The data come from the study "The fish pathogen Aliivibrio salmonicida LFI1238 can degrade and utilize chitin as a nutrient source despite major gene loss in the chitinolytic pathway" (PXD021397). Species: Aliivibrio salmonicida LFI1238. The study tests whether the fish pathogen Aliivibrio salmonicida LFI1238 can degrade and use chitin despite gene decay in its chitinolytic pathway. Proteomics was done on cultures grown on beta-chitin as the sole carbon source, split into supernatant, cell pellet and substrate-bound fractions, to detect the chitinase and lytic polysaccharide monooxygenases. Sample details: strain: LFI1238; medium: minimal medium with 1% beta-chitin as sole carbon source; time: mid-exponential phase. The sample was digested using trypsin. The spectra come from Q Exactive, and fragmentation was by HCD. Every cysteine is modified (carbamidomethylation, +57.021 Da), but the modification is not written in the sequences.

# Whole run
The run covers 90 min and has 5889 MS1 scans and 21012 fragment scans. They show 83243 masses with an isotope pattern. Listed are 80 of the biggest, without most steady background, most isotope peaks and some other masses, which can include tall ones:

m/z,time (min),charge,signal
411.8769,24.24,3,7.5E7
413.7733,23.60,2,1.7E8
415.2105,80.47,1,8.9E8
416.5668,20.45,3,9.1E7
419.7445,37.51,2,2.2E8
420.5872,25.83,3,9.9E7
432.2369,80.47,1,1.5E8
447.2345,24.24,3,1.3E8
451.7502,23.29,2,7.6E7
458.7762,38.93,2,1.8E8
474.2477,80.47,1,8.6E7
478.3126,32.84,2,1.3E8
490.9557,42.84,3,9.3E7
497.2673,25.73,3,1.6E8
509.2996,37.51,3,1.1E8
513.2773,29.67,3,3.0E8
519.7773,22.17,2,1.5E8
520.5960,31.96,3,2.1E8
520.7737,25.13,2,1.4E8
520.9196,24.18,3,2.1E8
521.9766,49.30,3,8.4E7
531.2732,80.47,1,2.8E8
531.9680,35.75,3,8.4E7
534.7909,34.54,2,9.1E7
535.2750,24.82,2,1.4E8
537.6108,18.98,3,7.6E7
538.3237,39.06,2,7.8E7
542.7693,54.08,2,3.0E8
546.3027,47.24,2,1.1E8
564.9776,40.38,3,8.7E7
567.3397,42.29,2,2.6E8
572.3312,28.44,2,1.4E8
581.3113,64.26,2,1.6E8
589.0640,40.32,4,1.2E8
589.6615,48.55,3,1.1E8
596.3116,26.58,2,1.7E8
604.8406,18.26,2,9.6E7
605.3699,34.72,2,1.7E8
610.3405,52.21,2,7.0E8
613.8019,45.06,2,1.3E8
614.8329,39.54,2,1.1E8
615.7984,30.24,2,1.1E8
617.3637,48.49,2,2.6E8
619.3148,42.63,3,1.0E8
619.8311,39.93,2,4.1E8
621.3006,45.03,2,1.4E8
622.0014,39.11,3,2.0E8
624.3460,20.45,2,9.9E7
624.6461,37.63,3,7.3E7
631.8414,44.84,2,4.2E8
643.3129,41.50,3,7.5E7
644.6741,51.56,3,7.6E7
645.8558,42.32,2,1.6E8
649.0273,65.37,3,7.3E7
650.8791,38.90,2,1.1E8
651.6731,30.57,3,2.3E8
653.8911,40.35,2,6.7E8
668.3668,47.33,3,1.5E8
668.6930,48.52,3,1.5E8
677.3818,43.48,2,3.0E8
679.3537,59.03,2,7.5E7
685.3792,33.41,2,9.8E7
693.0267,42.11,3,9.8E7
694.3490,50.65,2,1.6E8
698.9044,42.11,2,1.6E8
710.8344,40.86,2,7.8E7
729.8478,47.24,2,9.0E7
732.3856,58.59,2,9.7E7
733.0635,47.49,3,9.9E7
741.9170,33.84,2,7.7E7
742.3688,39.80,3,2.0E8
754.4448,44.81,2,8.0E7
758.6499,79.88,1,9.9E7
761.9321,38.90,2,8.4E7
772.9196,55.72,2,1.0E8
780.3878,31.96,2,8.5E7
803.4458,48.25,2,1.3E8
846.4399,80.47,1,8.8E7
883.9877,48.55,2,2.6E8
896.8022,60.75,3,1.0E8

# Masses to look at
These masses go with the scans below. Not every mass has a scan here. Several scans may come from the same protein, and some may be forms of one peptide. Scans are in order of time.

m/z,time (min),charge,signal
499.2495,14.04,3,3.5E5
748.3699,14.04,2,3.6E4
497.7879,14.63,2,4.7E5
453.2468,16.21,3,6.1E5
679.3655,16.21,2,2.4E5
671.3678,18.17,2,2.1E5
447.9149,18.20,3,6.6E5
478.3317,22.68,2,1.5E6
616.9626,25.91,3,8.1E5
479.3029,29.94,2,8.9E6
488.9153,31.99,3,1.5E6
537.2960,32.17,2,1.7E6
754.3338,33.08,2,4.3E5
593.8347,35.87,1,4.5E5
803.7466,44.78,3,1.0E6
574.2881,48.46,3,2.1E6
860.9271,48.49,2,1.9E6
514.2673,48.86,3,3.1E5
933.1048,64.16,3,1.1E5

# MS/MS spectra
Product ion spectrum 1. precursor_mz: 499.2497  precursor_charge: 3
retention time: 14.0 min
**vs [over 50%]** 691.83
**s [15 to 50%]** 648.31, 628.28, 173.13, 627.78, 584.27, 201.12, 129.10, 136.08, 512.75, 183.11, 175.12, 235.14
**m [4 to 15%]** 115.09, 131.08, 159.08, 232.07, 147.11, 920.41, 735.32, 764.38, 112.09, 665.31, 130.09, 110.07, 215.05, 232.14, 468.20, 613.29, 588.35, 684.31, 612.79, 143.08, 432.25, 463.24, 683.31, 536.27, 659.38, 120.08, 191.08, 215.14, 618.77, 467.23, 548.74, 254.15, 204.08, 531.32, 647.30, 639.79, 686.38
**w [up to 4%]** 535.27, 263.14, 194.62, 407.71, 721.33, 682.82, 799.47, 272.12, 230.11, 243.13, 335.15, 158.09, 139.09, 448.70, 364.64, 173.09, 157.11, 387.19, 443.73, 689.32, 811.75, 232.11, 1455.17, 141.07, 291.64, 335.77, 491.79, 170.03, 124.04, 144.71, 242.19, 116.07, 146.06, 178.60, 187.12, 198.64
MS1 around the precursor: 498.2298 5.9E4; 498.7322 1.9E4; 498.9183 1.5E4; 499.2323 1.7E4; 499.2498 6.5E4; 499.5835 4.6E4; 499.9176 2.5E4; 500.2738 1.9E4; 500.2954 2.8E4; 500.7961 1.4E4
Peak identities:
691.83  y11++
648.31  y10++
173.13  a2+
201.12  b2+
129.10  y1-H2O+
512.75  y7++
183.11  b2-H2O+
147.11  y1+
112.09  immonium R-NH3
130.09  y1-NH3+
613.29  y9++ iso1
612.79  y9++
463.24  y3+
683.31  y11-NH3++
120.08  immonium F
254.15  b3-H2O+
639.79  y10-NH3++
721.33  y5+
682.82  y11-H2O++
272.12  internal AAE
230.11  internal SAA
Candidates, best first: {"ISAAEFREECRK": 0.99}
Protein: Isoleucine--tRNA ligase (ileS, B6EMY6)

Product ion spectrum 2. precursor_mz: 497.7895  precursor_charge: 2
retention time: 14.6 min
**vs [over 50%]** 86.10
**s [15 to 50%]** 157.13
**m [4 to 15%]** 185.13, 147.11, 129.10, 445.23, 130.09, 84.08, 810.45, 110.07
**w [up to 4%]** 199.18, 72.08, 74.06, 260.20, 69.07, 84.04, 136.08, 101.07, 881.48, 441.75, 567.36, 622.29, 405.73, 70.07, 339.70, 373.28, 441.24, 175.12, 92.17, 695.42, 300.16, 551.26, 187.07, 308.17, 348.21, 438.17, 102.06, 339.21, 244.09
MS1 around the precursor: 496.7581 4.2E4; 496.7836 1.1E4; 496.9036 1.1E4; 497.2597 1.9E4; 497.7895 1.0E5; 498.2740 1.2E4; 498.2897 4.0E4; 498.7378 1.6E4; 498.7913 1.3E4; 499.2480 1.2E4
Peak identities:
86.10  immonium L/I
157.13  a2+
185.13  b2+
147.11  y1+
129.10  y1-H2O+
130.09  y1-NH3+
84.08  immonium K-NH3
810.45  y7+
110.07  immonium H
260.20  y2+
84.04  immonium Q-NH3
101.07  immonium Q
881.48  y8+
567.36  y5+
622.29  b6+
405.73  y7++
339.70  y6-NH3++
373.28  y3+
441.24  y8++
695.42  y6+
300.16  b3+
187.07  internal AD
308.17  internal GHL
348.21  y6++
438.17  internal DQGH
244.09  internal DQ
Candidates, best first: {"IADQGHLLK": 0.99}
Protein: Isoleucine--tRNA ligase (ileS, B6EMY6)

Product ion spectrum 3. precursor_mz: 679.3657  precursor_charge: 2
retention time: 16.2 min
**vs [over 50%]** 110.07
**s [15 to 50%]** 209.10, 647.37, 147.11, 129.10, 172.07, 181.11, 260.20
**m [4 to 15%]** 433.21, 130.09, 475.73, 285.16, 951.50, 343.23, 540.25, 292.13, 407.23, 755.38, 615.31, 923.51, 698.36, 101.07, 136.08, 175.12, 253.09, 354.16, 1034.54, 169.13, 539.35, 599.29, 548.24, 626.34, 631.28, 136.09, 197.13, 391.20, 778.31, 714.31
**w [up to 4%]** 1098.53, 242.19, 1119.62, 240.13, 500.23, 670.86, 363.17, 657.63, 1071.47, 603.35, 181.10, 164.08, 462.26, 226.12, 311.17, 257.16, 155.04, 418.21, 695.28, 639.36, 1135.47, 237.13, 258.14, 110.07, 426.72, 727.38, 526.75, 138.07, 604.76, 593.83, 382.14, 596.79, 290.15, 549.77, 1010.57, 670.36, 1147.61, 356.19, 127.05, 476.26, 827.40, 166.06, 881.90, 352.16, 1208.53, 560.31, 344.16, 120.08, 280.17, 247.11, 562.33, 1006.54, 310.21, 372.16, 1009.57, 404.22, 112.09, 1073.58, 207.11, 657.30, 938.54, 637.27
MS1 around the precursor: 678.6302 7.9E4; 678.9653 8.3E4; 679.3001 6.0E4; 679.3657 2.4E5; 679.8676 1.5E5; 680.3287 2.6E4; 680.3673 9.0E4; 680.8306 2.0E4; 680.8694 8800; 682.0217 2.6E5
Peak identities:
647.37  prec-CH4SO++
147.11  y1+
129.10  y1-H2O+
172.07  b2+
260.20  y2+
130.09  y1-NH3+
285.16  b3+
951.50  b9+
343.23  y3-CH4SO+
407.23  y3+
755.38  b7+
923.51  a9+
539.35  y5-CH4SO+
626.34  b6+
1098.53  b10+
242.19  y2-H2O+
670.86  prec-NH3++
603.35  y5+
257.16  a3+
155.04  b2-NH3+
418.21  b8-NH3++
426.72  b8++
727.38  a7+
593.83  y10++
549.77  b10++
1010.57  y9-CH4SO+ iso1
670.36  prec-H2O++
356.19  b4+
476.26  b9++
344.16  internal PVM[Oxidation]
1009.57  y9-CH4SO+
112.09  immonium R-NH3
1073.58  y9+
938.54  y8-CH4SO+
Candidates, best first: {"GNLANREPVM[Oxidation]LK": 0.99}
Protein: Isoleucine--tRNA ligase (ileS, B6EMY6)
Probable second peptide in the scan: HAYQVVHDELM[Oxidation]M[Oxidation]DGNSR (3+), giving y1+ 175.12, b2+ 209.10, b3+ 372.16, y4+ 433.21, b4+ 500.23, y5+ 548.24, b5+ 599.29, y6+ 695.28, b6+ 698.36

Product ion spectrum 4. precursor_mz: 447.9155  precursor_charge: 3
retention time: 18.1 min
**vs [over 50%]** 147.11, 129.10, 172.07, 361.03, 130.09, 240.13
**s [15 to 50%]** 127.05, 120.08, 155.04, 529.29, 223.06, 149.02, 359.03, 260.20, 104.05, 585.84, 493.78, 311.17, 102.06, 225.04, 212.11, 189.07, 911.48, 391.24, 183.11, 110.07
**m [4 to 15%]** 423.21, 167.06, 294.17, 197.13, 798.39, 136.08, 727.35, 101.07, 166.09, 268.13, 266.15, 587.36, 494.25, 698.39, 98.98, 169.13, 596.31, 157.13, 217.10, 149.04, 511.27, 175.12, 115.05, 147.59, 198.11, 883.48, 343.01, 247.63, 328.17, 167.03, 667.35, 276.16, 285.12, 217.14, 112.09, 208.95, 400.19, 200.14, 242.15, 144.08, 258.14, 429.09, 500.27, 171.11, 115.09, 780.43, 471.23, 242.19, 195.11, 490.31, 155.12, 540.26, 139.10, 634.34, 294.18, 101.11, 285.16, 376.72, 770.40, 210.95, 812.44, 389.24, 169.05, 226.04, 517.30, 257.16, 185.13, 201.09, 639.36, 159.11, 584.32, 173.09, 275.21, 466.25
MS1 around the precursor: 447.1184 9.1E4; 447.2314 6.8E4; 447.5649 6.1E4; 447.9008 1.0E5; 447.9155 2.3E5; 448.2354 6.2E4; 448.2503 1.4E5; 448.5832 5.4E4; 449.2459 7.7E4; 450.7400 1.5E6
Relative to scan 3, the neutral mass is about 15.99 Da lighter. Shared peaks include scan 3's b2+, b3+, y1+ and y2+. Shifted by that mass, divided by the ion's charge: that scan's y3+ to 391.24, y5+ to 587.36, y10++ to 585.84.
Peak identities:
147.11  y1+
129.10  y1-H2O+
172.07  b2+
130.09  y1-NH3+
155.04  b2-NH3+
529.29  y9++
260.20  y2+
104.05  immonium M
585.84  y10++
493.78  y8++
102.06  immonium E
391.24  y3+
268.13  b3-NH3+
587.36  y5+
698.39  y6-H2O+
328.17  internal PVM
112.09  immonium R-NH3
400.19  internal NRE
144.08  a2+
471.23  internal ANRE
242.19  y2-H2O+
490.31  y4+
634.34  y11-NH3++
294.18  y5++
101.11  immonium K
285.16  b3+
257.16  a3+
Candidates, best first: {"GNLANREPVMLK": 0.99}
Protein: Isoleucine--tRNA ligase (ileS, B6EMY6)

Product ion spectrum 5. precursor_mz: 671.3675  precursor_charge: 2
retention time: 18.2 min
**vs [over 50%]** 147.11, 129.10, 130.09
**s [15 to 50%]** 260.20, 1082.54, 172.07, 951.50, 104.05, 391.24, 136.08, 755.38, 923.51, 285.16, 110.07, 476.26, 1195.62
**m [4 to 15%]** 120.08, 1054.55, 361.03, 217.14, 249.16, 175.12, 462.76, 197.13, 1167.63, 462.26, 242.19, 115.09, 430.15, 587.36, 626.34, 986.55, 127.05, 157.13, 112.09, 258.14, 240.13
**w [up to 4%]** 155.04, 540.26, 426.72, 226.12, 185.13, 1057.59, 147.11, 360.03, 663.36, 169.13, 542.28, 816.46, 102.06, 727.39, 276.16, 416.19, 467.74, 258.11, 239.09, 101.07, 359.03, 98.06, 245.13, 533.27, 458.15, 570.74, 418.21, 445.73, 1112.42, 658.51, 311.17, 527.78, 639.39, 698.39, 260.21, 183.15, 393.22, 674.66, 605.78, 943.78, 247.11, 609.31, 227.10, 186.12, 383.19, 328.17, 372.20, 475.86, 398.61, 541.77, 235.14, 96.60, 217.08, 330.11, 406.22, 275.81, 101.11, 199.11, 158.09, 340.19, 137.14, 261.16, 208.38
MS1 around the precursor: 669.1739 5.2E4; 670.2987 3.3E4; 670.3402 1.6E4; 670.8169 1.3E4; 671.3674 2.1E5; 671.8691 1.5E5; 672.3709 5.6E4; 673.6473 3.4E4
The same neutral mass as scan 4, at another charge and at about the same time. Recurring here: scan 4's b2+, b3+, y1+, y2+, y3+ and y5+.
Peak identities:
147.11  y1+
129.10  y1-H2O+
130.09  y1-NH3+
260.20  y2+
1082.54  b10+
172.07  b2+
951.50  b9+
104.05  immonium M
391.24  y3+
755.38  b7+
923.51  a9+
285.16  b3+
476.26  b9++
1195.62  b11+
1054.55  a10+
217.14  internal ML-CO
197.13  internal PV
1167.63  a11+
242.19  y2-H2O+
587.36  y5+
626.34  b6+
986.55  y8+
157.13  internal LA-CO
112.09  immonium R-NH3
155.04  b2-NH3+
426.72  b8++
185.13  internal LA
1057.59  y9+
169.13  internal PV-CO
102.06  immonium E
727.39  a7+
467.74  b9-NH3++
245.13  internal ML
533.27  b10-NH3++
418.21  b8-NH3++
698.39  y6-H2O+
609.31  b6-NH3+
227.10  internal EP
328.17  internal PVM
541.77  b10++
101.11  immonium K
199.11  internal EP-CO
Candidates, best first: {"GNLANREPVMLK": 0.99}
Protein: Isoleucine--tRNA ligase (ileS, B6EMY6)

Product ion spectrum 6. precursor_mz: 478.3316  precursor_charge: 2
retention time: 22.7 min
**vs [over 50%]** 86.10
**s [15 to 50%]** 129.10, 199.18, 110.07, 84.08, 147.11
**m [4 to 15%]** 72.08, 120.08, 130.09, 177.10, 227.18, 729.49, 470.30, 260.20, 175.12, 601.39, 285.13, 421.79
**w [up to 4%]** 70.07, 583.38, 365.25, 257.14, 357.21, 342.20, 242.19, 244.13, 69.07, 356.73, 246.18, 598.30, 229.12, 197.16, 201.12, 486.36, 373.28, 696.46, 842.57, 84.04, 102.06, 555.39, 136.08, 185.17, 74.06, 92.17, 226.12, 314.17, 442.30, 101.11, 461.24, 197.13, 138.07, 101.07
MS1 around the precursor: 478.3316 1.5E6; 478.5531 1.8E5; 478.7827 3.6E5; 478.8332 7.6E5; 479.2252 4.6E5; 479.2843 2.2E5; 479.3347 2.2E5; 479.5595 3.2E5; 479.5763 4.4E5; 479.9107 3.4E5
Peak identities:
86.10  immonium L/I
129.10  y1-H2O+
199.18  a2+
84.08  immonium K-NH3
147.11  y1+
130.09  y1-NH3+
227.18  b2+
729.49  y6+
470.30  b4+
260.20  y2+
601.39  y5+
421.79  y7++
583.38  b5+
365.25  y6++
357.21  internal LKD
342.20  internal DII
242.19  y2-H2O+
244.13  internal KD
356.73  y6-NH3++
229.12  internal DI
201.12  internal DI-CO
486.36  y4+
373.28  y3+
696.46  b6+
842.57  y7+
555.39  a5+
442.30  a4+
101.11  immonium K
Candidates, best first: {"ILKDIIIK": 0.99}
Protein: Isoleucine--tRNA ligase (ileS, B6EMY6)

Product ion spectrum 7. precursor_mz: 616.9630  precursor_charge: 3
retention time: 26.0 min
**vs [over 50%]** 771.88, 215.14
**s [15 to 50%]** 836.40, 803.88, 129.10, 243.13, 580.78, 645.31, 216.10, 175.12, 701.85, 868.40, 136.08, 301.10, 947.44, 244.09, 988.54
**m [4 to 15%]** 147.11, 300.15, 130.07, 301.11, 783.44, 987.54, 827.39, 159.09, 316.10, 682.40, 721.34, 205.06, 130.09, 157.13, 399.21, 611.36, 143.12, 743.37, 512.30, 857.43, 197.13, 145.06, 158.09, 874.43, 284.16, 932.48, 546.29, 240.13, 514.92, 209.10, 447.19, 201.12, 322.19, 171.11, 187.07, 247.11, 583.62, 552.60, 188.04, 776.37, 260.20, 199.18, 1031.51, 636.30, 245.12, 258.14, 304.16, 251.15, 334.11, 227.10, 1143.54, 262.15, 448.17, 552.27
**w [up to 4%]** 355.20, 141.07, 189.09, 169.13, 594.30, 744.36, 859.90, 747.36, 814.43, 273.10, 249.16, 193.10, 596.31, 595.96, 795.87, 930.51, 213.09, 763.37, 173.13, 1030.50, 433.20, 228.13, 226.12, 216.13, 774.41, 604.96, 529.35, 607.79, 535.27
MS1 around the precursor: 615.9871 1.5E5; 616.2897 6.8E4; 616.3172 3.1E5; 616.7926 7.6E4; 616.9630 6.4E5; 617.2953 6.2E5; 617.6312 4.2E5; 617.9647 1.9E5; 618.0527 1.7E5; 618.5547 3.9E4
Peak identities:
771.88  y13-CH4SO++
215.14  a2+
836.40  y14-CH4SO++
803.88  y13++
243.13  b2+
580.78  y9++
645.31  y10++
175.12  y1+
701.85  y11++
868.40  y14++
947.44  y7+
300.15  b3+
159.09  immonium W
316.10  internal EGM[Oxidation]-H2O
721.34  y5+
158.09  y1-NH3+
447.19  b4+
636.30  y10-H2O++
245.12  y2-NH3+
334.11  internal EGM[Oxidation]
1143.54  y9-NH3+
262.15  y2+
552.27  y8++
535.27  y4+
Candidates, best first: {"IEGM[Oxidation]IEGRPEWCISR": 0.99}
Protein: Isoleucine--tRNA ligase (ileS, B6EMY6)

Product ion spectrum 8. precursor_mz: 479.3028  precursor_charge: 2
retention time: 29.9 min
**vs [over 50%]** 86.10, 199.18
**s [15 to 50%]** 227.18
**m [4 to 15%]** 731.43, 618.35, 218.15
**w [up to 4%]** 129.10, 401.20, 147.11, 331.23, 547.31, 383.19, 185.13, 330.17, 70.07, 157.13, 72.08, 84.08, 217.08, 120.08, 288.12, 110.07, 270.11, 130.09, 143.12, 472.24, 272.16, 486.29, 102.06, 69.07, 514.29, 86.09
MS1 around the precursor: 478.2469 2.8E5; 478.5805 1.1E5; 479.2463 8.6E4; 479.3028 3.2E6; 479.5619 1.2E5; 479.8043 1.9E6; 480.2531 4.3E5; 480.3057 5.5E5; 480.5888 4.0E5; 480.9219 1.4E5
Peak identities:
86.10  immonium L/I
199.18  a2+
227.18  b2+
731.43  y7+
618.35  y6+
218.15  y2+
129.10  y1-H2O+
401.20  internal LASE
147.11  y1+
331.23  y3+
547.31  y5+
185.13  internal LA
330.17  internal SEL
157.13  internal LA-CO
84.08  immonium K-NH3
217.08  internal SE
288.12  internal ASE
270.11  internal ASE-H2O
130.09  y1-NH3+
272.16  internal LAS
102.06  immonium E
Candidates, best first: {"LILASELAK": 0.99}
Protein: Isoleucine--tRNA ligase (ileS, B6EMY6)

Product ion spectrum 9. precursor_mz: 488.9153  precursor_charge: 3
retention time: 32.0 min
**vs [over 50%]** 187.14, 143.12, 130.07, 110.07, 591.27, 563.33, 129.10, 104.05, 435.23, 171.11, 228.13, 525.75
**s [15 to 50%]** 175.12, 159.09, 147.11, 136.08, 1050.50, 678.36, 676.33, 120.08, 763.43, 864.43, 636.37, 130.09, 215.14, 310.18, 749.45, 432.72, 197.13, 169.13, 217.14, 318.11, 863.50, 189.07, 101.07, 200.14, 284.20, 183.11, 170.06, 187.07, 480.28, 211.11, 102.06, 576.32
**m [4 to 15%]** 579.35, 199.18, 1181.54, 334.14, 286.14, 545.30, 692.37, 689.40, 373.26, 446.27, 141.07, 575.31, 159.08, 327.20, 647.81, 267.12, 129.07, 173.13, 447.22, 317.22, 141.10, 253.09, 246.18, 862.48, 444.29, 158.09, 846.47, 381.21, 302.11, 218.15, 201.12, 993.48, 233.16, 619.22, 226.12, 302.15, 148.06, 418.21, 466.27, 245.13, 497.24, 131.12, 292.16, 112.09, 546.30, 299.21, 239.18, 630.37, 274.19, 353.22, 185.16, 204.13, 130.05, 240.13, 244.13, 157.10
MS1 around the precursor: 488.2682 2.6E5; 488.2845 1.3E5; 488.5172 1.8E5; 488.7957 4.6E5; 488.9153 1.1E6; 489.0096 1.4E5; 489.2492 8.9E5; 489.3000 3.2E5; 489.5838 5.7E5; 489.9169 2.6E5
Peak identities:
143.12  a2+
591.27  y9++
563.33  y4+
104.05  immonium M
435.23  y3+
171.11  b2+
525.75  y8++
175.12  y1+
159.09  immonium W
136.08  immonium Y
1050.50  y8+
678.36  y5+
676.33  y11++
864.43  y6+
432.72  y6++
318.11  internal MGE
284.20  b3+
102.06  immonium E
1181.54  y9+
647.81  y10++
158.09  y1-NH3+
993.48  y7+
302.15  internal GIM
418.21  y3-NH3+
497.24  y7++
112.09  immonium R-NH3
546.30  y4-NH3+
Candidates, best first: {"LGIMGEWDKPYR": 0.99}
Protein: Isoleucine--tRNA ligase (ileS, B6EMY6)
Probable second peptide in the scan: INLGVGIYK (2+), giving y1+ 147.11, b2+ 228.13, y2+ 310.18, y4+ 480.28, y5+ 579.35, y6+ 636.37, y7+ 749.45, y8+ 863.50

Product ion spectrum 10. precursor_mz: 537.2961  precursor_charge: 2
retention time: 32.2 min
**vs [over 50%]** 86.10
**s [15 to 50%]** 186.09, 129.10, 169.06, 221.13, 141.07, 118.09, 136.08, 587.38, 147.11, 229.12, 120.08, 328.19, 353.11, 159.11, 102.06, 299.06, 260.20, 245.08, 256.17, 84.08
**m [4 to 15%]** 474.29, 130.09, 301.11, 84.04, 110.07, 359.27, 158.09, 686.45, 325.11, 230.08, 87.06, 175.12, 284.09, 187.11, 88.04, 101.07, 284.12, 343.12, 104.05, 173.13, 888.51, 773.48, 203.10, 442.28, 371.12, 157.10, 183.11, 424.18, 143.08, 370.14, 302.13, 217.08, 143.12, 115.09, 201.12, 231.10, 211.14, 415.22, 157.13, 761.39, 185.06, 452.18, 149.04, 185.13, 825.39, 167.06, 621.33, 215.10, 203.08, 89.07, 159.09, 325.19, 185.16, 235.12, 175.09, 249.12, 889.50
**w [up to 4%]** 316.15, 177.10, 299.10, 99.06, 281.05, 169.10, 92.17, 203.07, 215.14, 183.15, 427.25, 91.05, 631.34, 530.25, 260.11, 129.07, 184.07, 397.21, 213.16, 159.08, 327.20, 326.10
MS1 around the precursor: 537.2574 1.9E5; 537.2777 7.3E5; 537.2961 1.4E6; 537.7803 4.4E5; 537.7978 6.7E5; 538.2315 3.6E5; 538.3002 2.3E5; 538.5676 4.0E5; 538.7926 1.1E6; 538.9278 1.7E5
Peak identities:
86.10  immonium L/I
186.09  b2+
129.10  y1-H2O+
169.06  b2-NH3+
587.38  y5+
147.11  y1+
328.19  internal VID
260.20  y2+
84.08  immonium K-NH3
474.29  y4+
130.09  y1-NH3+
301.11  b3+
359.27  y3+
158.09  a2+
686.45  y6+
87.06  immonium N
284.09  b3-NH3+
88.04  immonium D
284.12  internal DSV-H2O
773.48  y7+
371.12  b4-NH3+
370.14  b4-H2O+
302.13  internal DSV
415.22  internal DSVI
427.25  internal VIDV
Candidates, best first: {"ANDSVIDVLK": 0.99}
Protein: Isoleucine--tRNA ligase (ileS, B6EMY6)

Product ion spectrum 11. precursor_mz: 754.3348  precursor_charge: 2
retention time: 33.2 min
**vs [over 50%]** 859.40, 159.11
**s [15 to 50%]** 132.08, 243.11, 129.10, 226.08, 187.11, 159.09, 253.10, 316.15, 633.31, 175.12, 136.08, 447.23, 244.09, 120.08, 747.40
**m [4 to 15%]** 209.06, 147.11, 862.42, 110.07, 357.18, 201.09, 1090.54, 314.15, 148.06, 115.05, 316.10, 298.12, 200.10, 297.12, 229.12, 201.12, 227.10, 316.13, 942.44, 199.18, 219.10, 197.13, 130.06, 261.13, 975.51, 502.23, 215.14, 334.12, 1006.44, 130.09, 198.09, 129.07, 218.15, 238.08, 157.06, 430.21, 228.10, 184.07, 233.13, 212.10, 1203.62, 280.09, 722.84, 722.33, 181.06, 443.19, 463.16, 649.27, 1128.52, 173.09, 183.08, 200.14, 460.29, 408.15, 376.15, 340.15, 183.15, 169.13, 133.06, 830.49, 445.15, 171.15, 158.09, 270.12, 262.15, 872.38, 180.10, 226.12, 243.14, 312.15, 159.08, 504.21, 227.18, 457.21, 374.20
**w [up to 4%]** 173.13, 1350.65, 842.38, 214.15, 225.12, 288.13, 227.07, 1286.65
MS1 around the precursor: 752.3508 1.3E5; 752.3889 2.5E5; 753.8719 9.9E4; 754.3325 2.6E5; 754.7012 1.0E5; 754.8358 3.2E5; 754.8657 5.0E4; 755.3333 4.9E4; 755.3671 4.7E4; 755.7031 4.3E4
Peak identities:
859.40  y7+
159.11  a2+
187.11  b2+
159.09  immonium W
316.15  b3+
633.31  y5+
175.12  y1+
447.23  y4+
942.44  y8-CH4SO+
502.23  b4+
1006.44  y8+
430.21  y7++
722.84  prec-CH4SO++ iso1
722.33  prec-CH4SO++
463.16  internal EWM[Oxidation]
649.27  b5+
1128.52  y9-CH4SO+
445.15  internal EWM[Oxidation]-H2O
158.09  y1-NH3+
262.15  y2+
842.38  y7-NH3+
Candidates, best first: {"SVEWM[Oxidation]PEWGQSR": 0.99}
Protein: Isoleucine--tRNA ligase (ileS, B6EMY6)
Probable second peptide in the scan: NQAEIDQIM[Oxidation]IDLDGTENKAK (3+), giving y1+ 147.11, y2+ 218.15, b2+ 243.11, b3+ 314.15, b4+ 443.19, y4+ 460.29, y7+ 747.40, y8+ 862.42, y9+ 975.51, y10+ 1090.54, y11+ 1203.62

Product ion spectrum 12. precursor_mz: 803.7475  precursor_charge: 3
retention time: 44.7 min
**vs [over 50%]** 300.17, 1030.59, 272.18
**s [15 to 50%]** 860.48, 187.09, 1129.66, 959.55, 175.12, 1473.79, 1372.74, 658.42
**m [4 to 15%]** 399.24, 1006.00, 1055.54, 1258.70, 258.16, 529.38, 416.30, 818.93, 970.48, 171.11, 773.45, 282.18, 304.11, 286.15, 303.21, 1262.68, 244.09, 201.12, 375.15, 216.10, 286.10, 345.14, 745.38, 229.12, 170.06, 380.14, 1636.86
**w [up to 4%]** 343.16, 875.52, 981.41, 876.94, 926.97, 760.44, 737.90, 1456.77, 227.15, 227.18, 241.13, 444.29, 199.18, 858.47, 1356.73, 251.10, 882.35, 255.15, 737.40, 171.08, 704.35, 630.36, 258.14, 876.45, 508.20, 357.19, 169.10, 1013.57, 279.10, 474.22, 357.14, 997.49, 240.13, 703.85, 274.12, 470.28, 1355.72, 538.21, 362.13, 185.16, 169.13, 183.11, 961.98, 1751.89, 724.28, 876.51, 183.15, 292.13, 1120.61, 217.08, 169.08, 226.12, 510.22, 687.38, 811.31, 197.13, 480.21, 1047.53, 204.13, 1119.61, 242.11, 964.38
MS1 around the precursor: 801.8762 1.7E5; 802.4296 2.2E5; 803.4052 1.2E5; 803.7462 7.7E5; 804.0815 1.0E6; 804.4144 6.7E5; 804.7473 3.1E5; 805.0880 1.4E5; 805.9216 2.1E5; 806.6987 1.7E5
Peak identities:
300.17  b2+
1030.59  y9+
272.18  a2+
860.48  y7+
1129.66  y10+
959.55  y8+
175.12  y1+
1473.79  y13+
1372.74  y12+
658.42  y5+
399.24  b3+
1006.00  y18++
1055.54  y19++
1258.70  y11+
258.16  internal WV-CO
529.38  y4+
416.30  y3+
818.93  y14++
970.48  y17++
171.11  internal VA
773.45  y6+
304.11  internal STD
286.15  internal WV
303.21  y2+
244.09  internal NE
201.12  internal EV-CO
375.15  internal ASTD
216.10  internal TN
286.10  internal STD-H2O
345.14  internal TNE
229.12  internal EV
380.14  internal TDY
1636.86  y14+
343.16  internal NEV
876.94  y15++ iso1
926.97  y16++
737.90  y13++ iso1
1456.77  y13-NH3+
227.18  internal IL
199.18  internal IL-CO
1356.73  y12-NH3+ iso1
251.10  internal DY-CO
737.40  y13++
258.14  internal VAS
876.45  y15++
508.20  internal YTNE
357.19  internal WVA
279.10  internal DY
997.49  y18-NH3++
240.13  internal VAS-H2O
470.28  b4+
1355.72  y12-NH3+
362.13  internal TDY-H2O
1751.89  y15+
217.08  internal TD
Candidates, best first: {"LWVASTDYTNEVAVSDEILKR": 0.99}
Protein: Isoleucine--tRNA ligase (ileS, B6EMY6)

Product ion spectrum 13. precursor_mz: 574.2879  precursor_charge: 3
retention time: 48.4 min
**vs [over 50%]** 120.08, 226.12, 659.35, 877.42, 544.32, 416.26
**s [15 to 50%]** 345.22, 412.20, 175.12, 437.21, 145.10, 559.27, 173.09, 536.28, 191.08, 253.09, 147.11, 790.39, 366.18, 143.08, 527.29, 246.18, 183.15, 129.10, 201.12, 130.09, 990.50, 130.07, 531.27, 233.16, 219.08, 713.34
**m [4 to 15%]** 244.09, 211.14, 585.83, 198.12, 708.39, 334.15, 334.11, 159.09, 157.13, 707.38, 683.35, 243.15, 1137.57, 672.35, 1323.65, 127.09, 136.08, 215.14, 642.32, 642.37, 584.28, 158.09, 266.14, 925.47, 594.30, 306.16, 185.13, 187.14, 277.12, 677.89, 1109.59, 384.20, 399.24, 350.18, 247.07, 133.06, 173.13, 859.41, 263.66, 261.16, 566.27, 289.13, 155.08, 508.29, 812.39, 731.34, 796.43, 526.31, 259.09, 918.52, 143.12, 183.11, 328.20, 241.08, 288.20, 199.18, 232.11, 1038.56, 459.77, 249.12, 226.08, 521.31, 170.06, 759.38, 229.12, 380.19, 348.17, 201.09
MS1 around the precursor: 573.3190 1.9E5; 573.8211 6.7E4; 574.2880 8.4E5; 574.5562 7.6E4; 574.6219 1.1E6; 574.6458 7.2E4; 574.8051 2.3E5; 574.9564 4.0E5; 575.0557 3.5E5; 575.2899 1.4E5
Peak identities:
120.08  immonium F
226.12  internal PQ
659.35  y6+
877.42  y8+
544.32  y5+
416.26  y4+
345.22  y3+
412.20  internal PQW
175.12  y1+
145.10  a2+
559.27  internal PQWF
173.09  b2+
191.08  internal SM-CO
790.39  y7+
527.29  y5-NH3+
201.12  internal IS
990.50  y9+
233.16  internal FI-CO
219.08  internal SM
713.34  b6-H2O+
244.09  internal DQ
198.12  internal PQ-CO
334.15  internal WF
334.11  internal SMD
159.09  immonium W
1137.57  y10+
672.35  internal PQWFI
1323.65  y11+
642.32  y6-NH3+
584.28  b5+
158.09  y1-NH3+
306.16  internal WF-CO
399.24  y4-NH3+
247.07  internal MD
173.13  internal IS-CO
859.41  y8-H2O+
261.16  internal FI
566.27  b5-H2O+
155.08  b2-H2O+
731.34  b6+
183.11  internal IS-H2O
328.20  y3-NH3+
288.20  y2+
759.38  internal PQWFIS
380.19  b4-H2O+
Candidates, best first: {"ATPQWFISMDQAGLR": 0.99}
Protein: Isoleucine--tRNA ligase (ileS, B6EMY6)
Probable second peptide in the scan: DHLAVFEEALENIRPSVEVK (4+), giving y1+ 147.11, y2+ 246.18, b2+ 253.09, b3+ 366.18, b4+ 437.21, b5+ 536.28, b6+ 683.35, b7+ 812.39

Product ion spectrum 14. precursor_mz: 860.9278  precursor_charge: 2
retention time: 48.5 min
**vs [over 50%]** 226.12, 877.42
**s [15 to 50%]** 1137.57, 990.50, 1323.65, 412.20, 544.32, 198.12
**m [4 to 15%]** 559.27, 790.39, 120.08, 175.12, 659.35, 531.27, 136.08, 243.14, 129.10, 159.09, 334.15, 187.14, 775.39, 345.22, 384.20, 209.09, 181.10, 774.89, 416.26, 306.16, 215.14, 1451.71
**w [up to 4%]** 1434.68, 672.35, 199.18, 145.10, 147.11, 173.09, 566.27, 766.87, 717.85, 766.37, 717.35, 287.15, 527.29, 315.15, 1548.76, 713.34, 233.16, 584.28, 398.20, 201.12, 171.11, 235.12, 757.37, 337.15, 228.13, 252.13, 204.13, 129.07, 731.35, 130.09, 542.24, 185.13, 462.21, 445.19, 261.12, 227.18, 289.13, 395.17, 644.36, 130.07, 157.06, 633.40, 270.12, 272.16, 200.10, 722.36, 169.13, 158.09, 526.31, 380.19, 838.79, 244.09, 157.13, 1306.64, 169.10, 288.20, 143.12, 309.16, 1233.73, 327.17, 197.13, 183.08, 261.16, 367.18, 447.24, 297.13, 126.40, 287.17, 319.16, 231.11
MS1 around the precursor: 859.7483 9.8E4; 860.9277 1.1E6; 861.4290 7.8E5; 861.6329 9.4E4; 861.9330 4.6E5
The same neutral mass as scan 13, in a different charge state and at about the same time. The peaks in common include scan 13's y4+, y5+, y6+, y7+, y8+, y9+, y10+ and y11+.
Peak identities:
226.12  internal PQ
877.42  y8+
1137.57  y10+
990.50  y9+
1323.65  y11+
412.20  internal PQW
544.32  y5+
198.12  internal PQ-CO
559.27  internal PQWF
790.39  y7+
120.08  immonium F
175.12  y1+
659.35  y6+
159.09  immonium W
334.15  internal WF
775.39  y13++ iso1
345.22  y3+
774.89  y13++
416.26  y4+
306.16  internal WF-CO
1451.71  y12+
1434.68  y12-NH3+
672.35  internal PQWFI
145.10  a2+
173.09  b2+
566.27  b5-H2O+
766.87  y13-NH3++ iso1
717.85  y12-H2O++ iso1
766.37  y13-NH3++
717.35  y12-H2O++
287.15  internal QW-CO
527.29  y5-NH3+
315.15  internal QW
1548.76  y13+
713.34  b6-H2O+
233.16  internal FI-CO
584.28  b5+
398.20  b4+
201.12  internal IS
171.11  internal GL
252.13  b3-H2O+
129.07  internal AG
731.35  b6+
462.21  internal QWF
200.10  internal QA
158.09  y1-NH3+
380.19  b4-H2O+
244.09  internal DQ
1306.64  y11-NH3+
288.20  y2+
143.12  internal GL-CO
309.16  internal TPQ-H2O
327.17  internal TPQ
261.16  internal FI
447.24  internal WFI
Candidates, best first: {"ATPQWFISMDQAGLR": 0.99}
Protein: Isoleucine--tRNA ligase (ileS, B6EMY6)

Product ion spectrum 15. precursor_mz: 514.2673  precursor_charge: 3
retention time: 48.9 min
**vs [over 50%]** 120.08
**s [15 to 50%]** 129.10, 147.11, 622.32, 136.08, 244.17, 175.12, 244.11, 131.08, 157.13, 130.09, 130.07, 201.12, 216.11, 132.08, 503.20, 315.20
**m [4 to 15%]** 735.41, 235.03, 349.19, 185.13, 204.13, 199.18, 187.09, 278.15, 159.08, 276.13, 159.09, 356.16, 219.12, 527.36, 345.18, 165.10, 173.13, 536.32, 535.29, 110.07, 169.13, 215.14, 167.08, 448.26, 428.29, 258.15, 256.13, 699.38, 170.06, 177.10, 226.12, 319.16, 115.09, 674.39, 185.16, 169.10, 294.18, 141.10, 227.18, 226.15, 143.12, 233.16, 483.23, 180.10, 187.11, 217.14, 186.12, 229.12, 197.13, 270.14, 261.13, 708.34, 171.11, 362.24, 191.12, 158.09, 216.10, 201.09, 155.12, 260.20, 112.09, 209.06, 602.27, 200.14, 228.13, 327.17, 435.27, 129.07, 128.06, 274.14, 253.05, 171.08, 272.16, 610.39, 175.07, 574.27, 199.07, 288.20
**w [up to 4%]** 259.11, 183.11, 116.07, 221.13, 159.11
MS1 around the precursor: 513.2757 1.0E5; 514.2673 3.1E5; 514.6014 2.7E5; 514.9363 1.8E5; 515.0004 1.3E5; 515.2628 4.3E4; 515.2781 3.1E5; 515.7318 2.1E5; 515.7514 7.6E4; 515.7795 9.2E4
Peak identities:
120.08  immonium F
129.10  y1-H2O+
147.11  y1+
622.32  y6+
244.11  b2+
130.09  y1-NH3+
216.11  a2+
735.41  y7+
349.19  y3+
278.15  y2+
159.09  immonium W
345.18  internal SSVA
535.29  y5+
448.26  y4+
258.15  internal SVA
256.13  internal SSV-H2O
261.13  y2-NH3+
274.14  internal SSV
Candidates, best first: {"GWFQSSLISSVAMK": 0.99}
Protein: Isoleucine--tRNA ligase (ileS, B6EMY6)

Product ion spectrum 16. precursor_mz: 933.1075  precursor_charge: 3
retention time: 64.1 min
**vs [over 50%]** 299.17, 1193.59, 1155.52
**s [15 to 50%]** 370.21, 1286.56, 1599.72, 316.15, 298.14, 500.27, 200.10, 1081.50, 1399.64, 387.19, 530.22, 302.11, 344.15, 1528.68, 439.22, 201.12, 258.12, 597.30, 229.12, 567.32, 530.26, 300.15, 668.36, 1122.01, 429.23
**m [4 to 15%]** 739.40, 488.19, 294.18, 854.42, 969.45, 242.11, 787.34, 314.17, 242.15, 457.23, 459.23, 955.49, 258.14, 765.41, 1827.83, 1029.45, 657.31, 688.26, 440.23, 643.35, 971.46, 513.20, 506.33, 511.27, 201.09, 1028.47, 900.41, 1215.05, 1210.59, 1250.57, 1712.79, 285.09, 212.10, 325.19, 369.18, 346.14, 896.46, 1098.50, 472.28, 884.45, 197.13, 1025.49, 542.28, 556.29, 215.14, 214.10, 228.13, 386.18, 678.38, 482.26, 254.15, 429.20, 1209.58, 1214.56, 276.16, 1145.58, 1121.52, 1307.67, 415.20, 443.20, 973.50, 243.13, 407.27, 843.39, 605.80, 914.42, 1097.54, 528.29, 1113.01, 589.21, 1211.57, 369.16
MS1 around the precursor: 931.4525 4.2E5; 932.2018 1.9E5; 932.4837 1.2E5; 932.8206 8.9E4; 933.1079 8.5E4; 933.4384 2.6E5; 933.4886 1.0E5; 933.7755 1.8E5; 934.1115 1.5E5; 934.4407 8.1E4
Peak identities:
299.17  b3+
1155.52  y10+
370.21  b4+
1286.56  y11+
1599.72  y14+
1399.64  y12+
530.22  internal WDLD
344.15  internal DLD
1528.68  y13+
439.22  y3+
567.32  y4+
300.15  internal DIA
668.36  y5+
1122.01  y19++ iso1
739.40  y6+
488.19  internal WWD
854.42  y7+
969.45  y8+
314.17  internal IAE
457.23  internal DLDI
258.14  y2-H2O+
1827.83  y16+
1028.47  y18++
1712.79  y15+
1098.50  y9+
556.29  b5+
386.18  internal QAW
429.20  internal DIAE
1214.56  y20++
276.16  y2+
1121.52  y19++
415.20  internal WDL
914.42  y16++
528.29  a5+
1113.01  y19-NH3++
Candidates, best first: {"GIQAWWDLDIAELMGEDDATKYEK": 0.99}
Protein: Isoleucine--tRNA ligase (ileS, B6EMY6)

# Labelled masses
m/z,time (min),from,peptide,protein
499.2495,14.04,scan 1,ISAAEFREECRK,ileS
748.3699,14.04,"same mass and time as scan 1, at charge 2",ISAAEFREECRK,ileS
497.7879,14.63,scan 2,IADQGHLLK,ileS
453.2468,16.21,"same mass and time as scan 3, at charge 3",GNLANREPVM[Oxidation]LK,ileS
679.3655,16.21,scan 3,GNLANREPVM[Oxidation]LK,ileS
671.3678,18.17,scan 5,GNLANREPVMLK,ileS
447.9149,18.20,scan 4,GNLANREPVMLK,ileS
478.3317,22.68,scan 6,ILKDIIIK,ileS
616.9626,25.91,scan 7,IEGM[Oxidation]IEGRPEWCISR,ileS
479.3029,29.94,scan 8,LILASELAK,ileS
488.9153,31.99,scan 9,LGIMGEWDKPYR,ileS
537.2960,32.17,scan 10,ANDSVIDVLK,ileS
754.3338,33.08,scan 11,SVEWM[Oxidation]PEWGQSR,ileS
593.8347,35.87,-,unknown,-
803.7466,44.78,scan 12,LWVASTDYTNEVAVSDEILKR,ileS
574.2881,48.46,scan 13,ATPQWFISMDQAGLR,ileS
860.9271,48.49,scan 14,ATPQWFISMDQAGLR,ileS
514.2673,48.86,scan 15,GWFQSSLISSVAMK,ileS
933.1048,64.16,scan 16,GIQAWWDLDIAELMGEDDATKYEK,ileS

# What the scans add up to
- Scans 1, 2, 3, 4, 5, 6, 7, 8, 9, 10, 11, 12, 13, 14, 15 and 16: 13 peptides of Isoleucine--tRNA ligase (ileS, B6EMY6). These scans cover residues 19-30, 73-80, 117-128, 144-155, 172-180, 280-288, 387-396, 425-439, 448-474, 512-535, 583-596 and 642-662 of its 952 residues.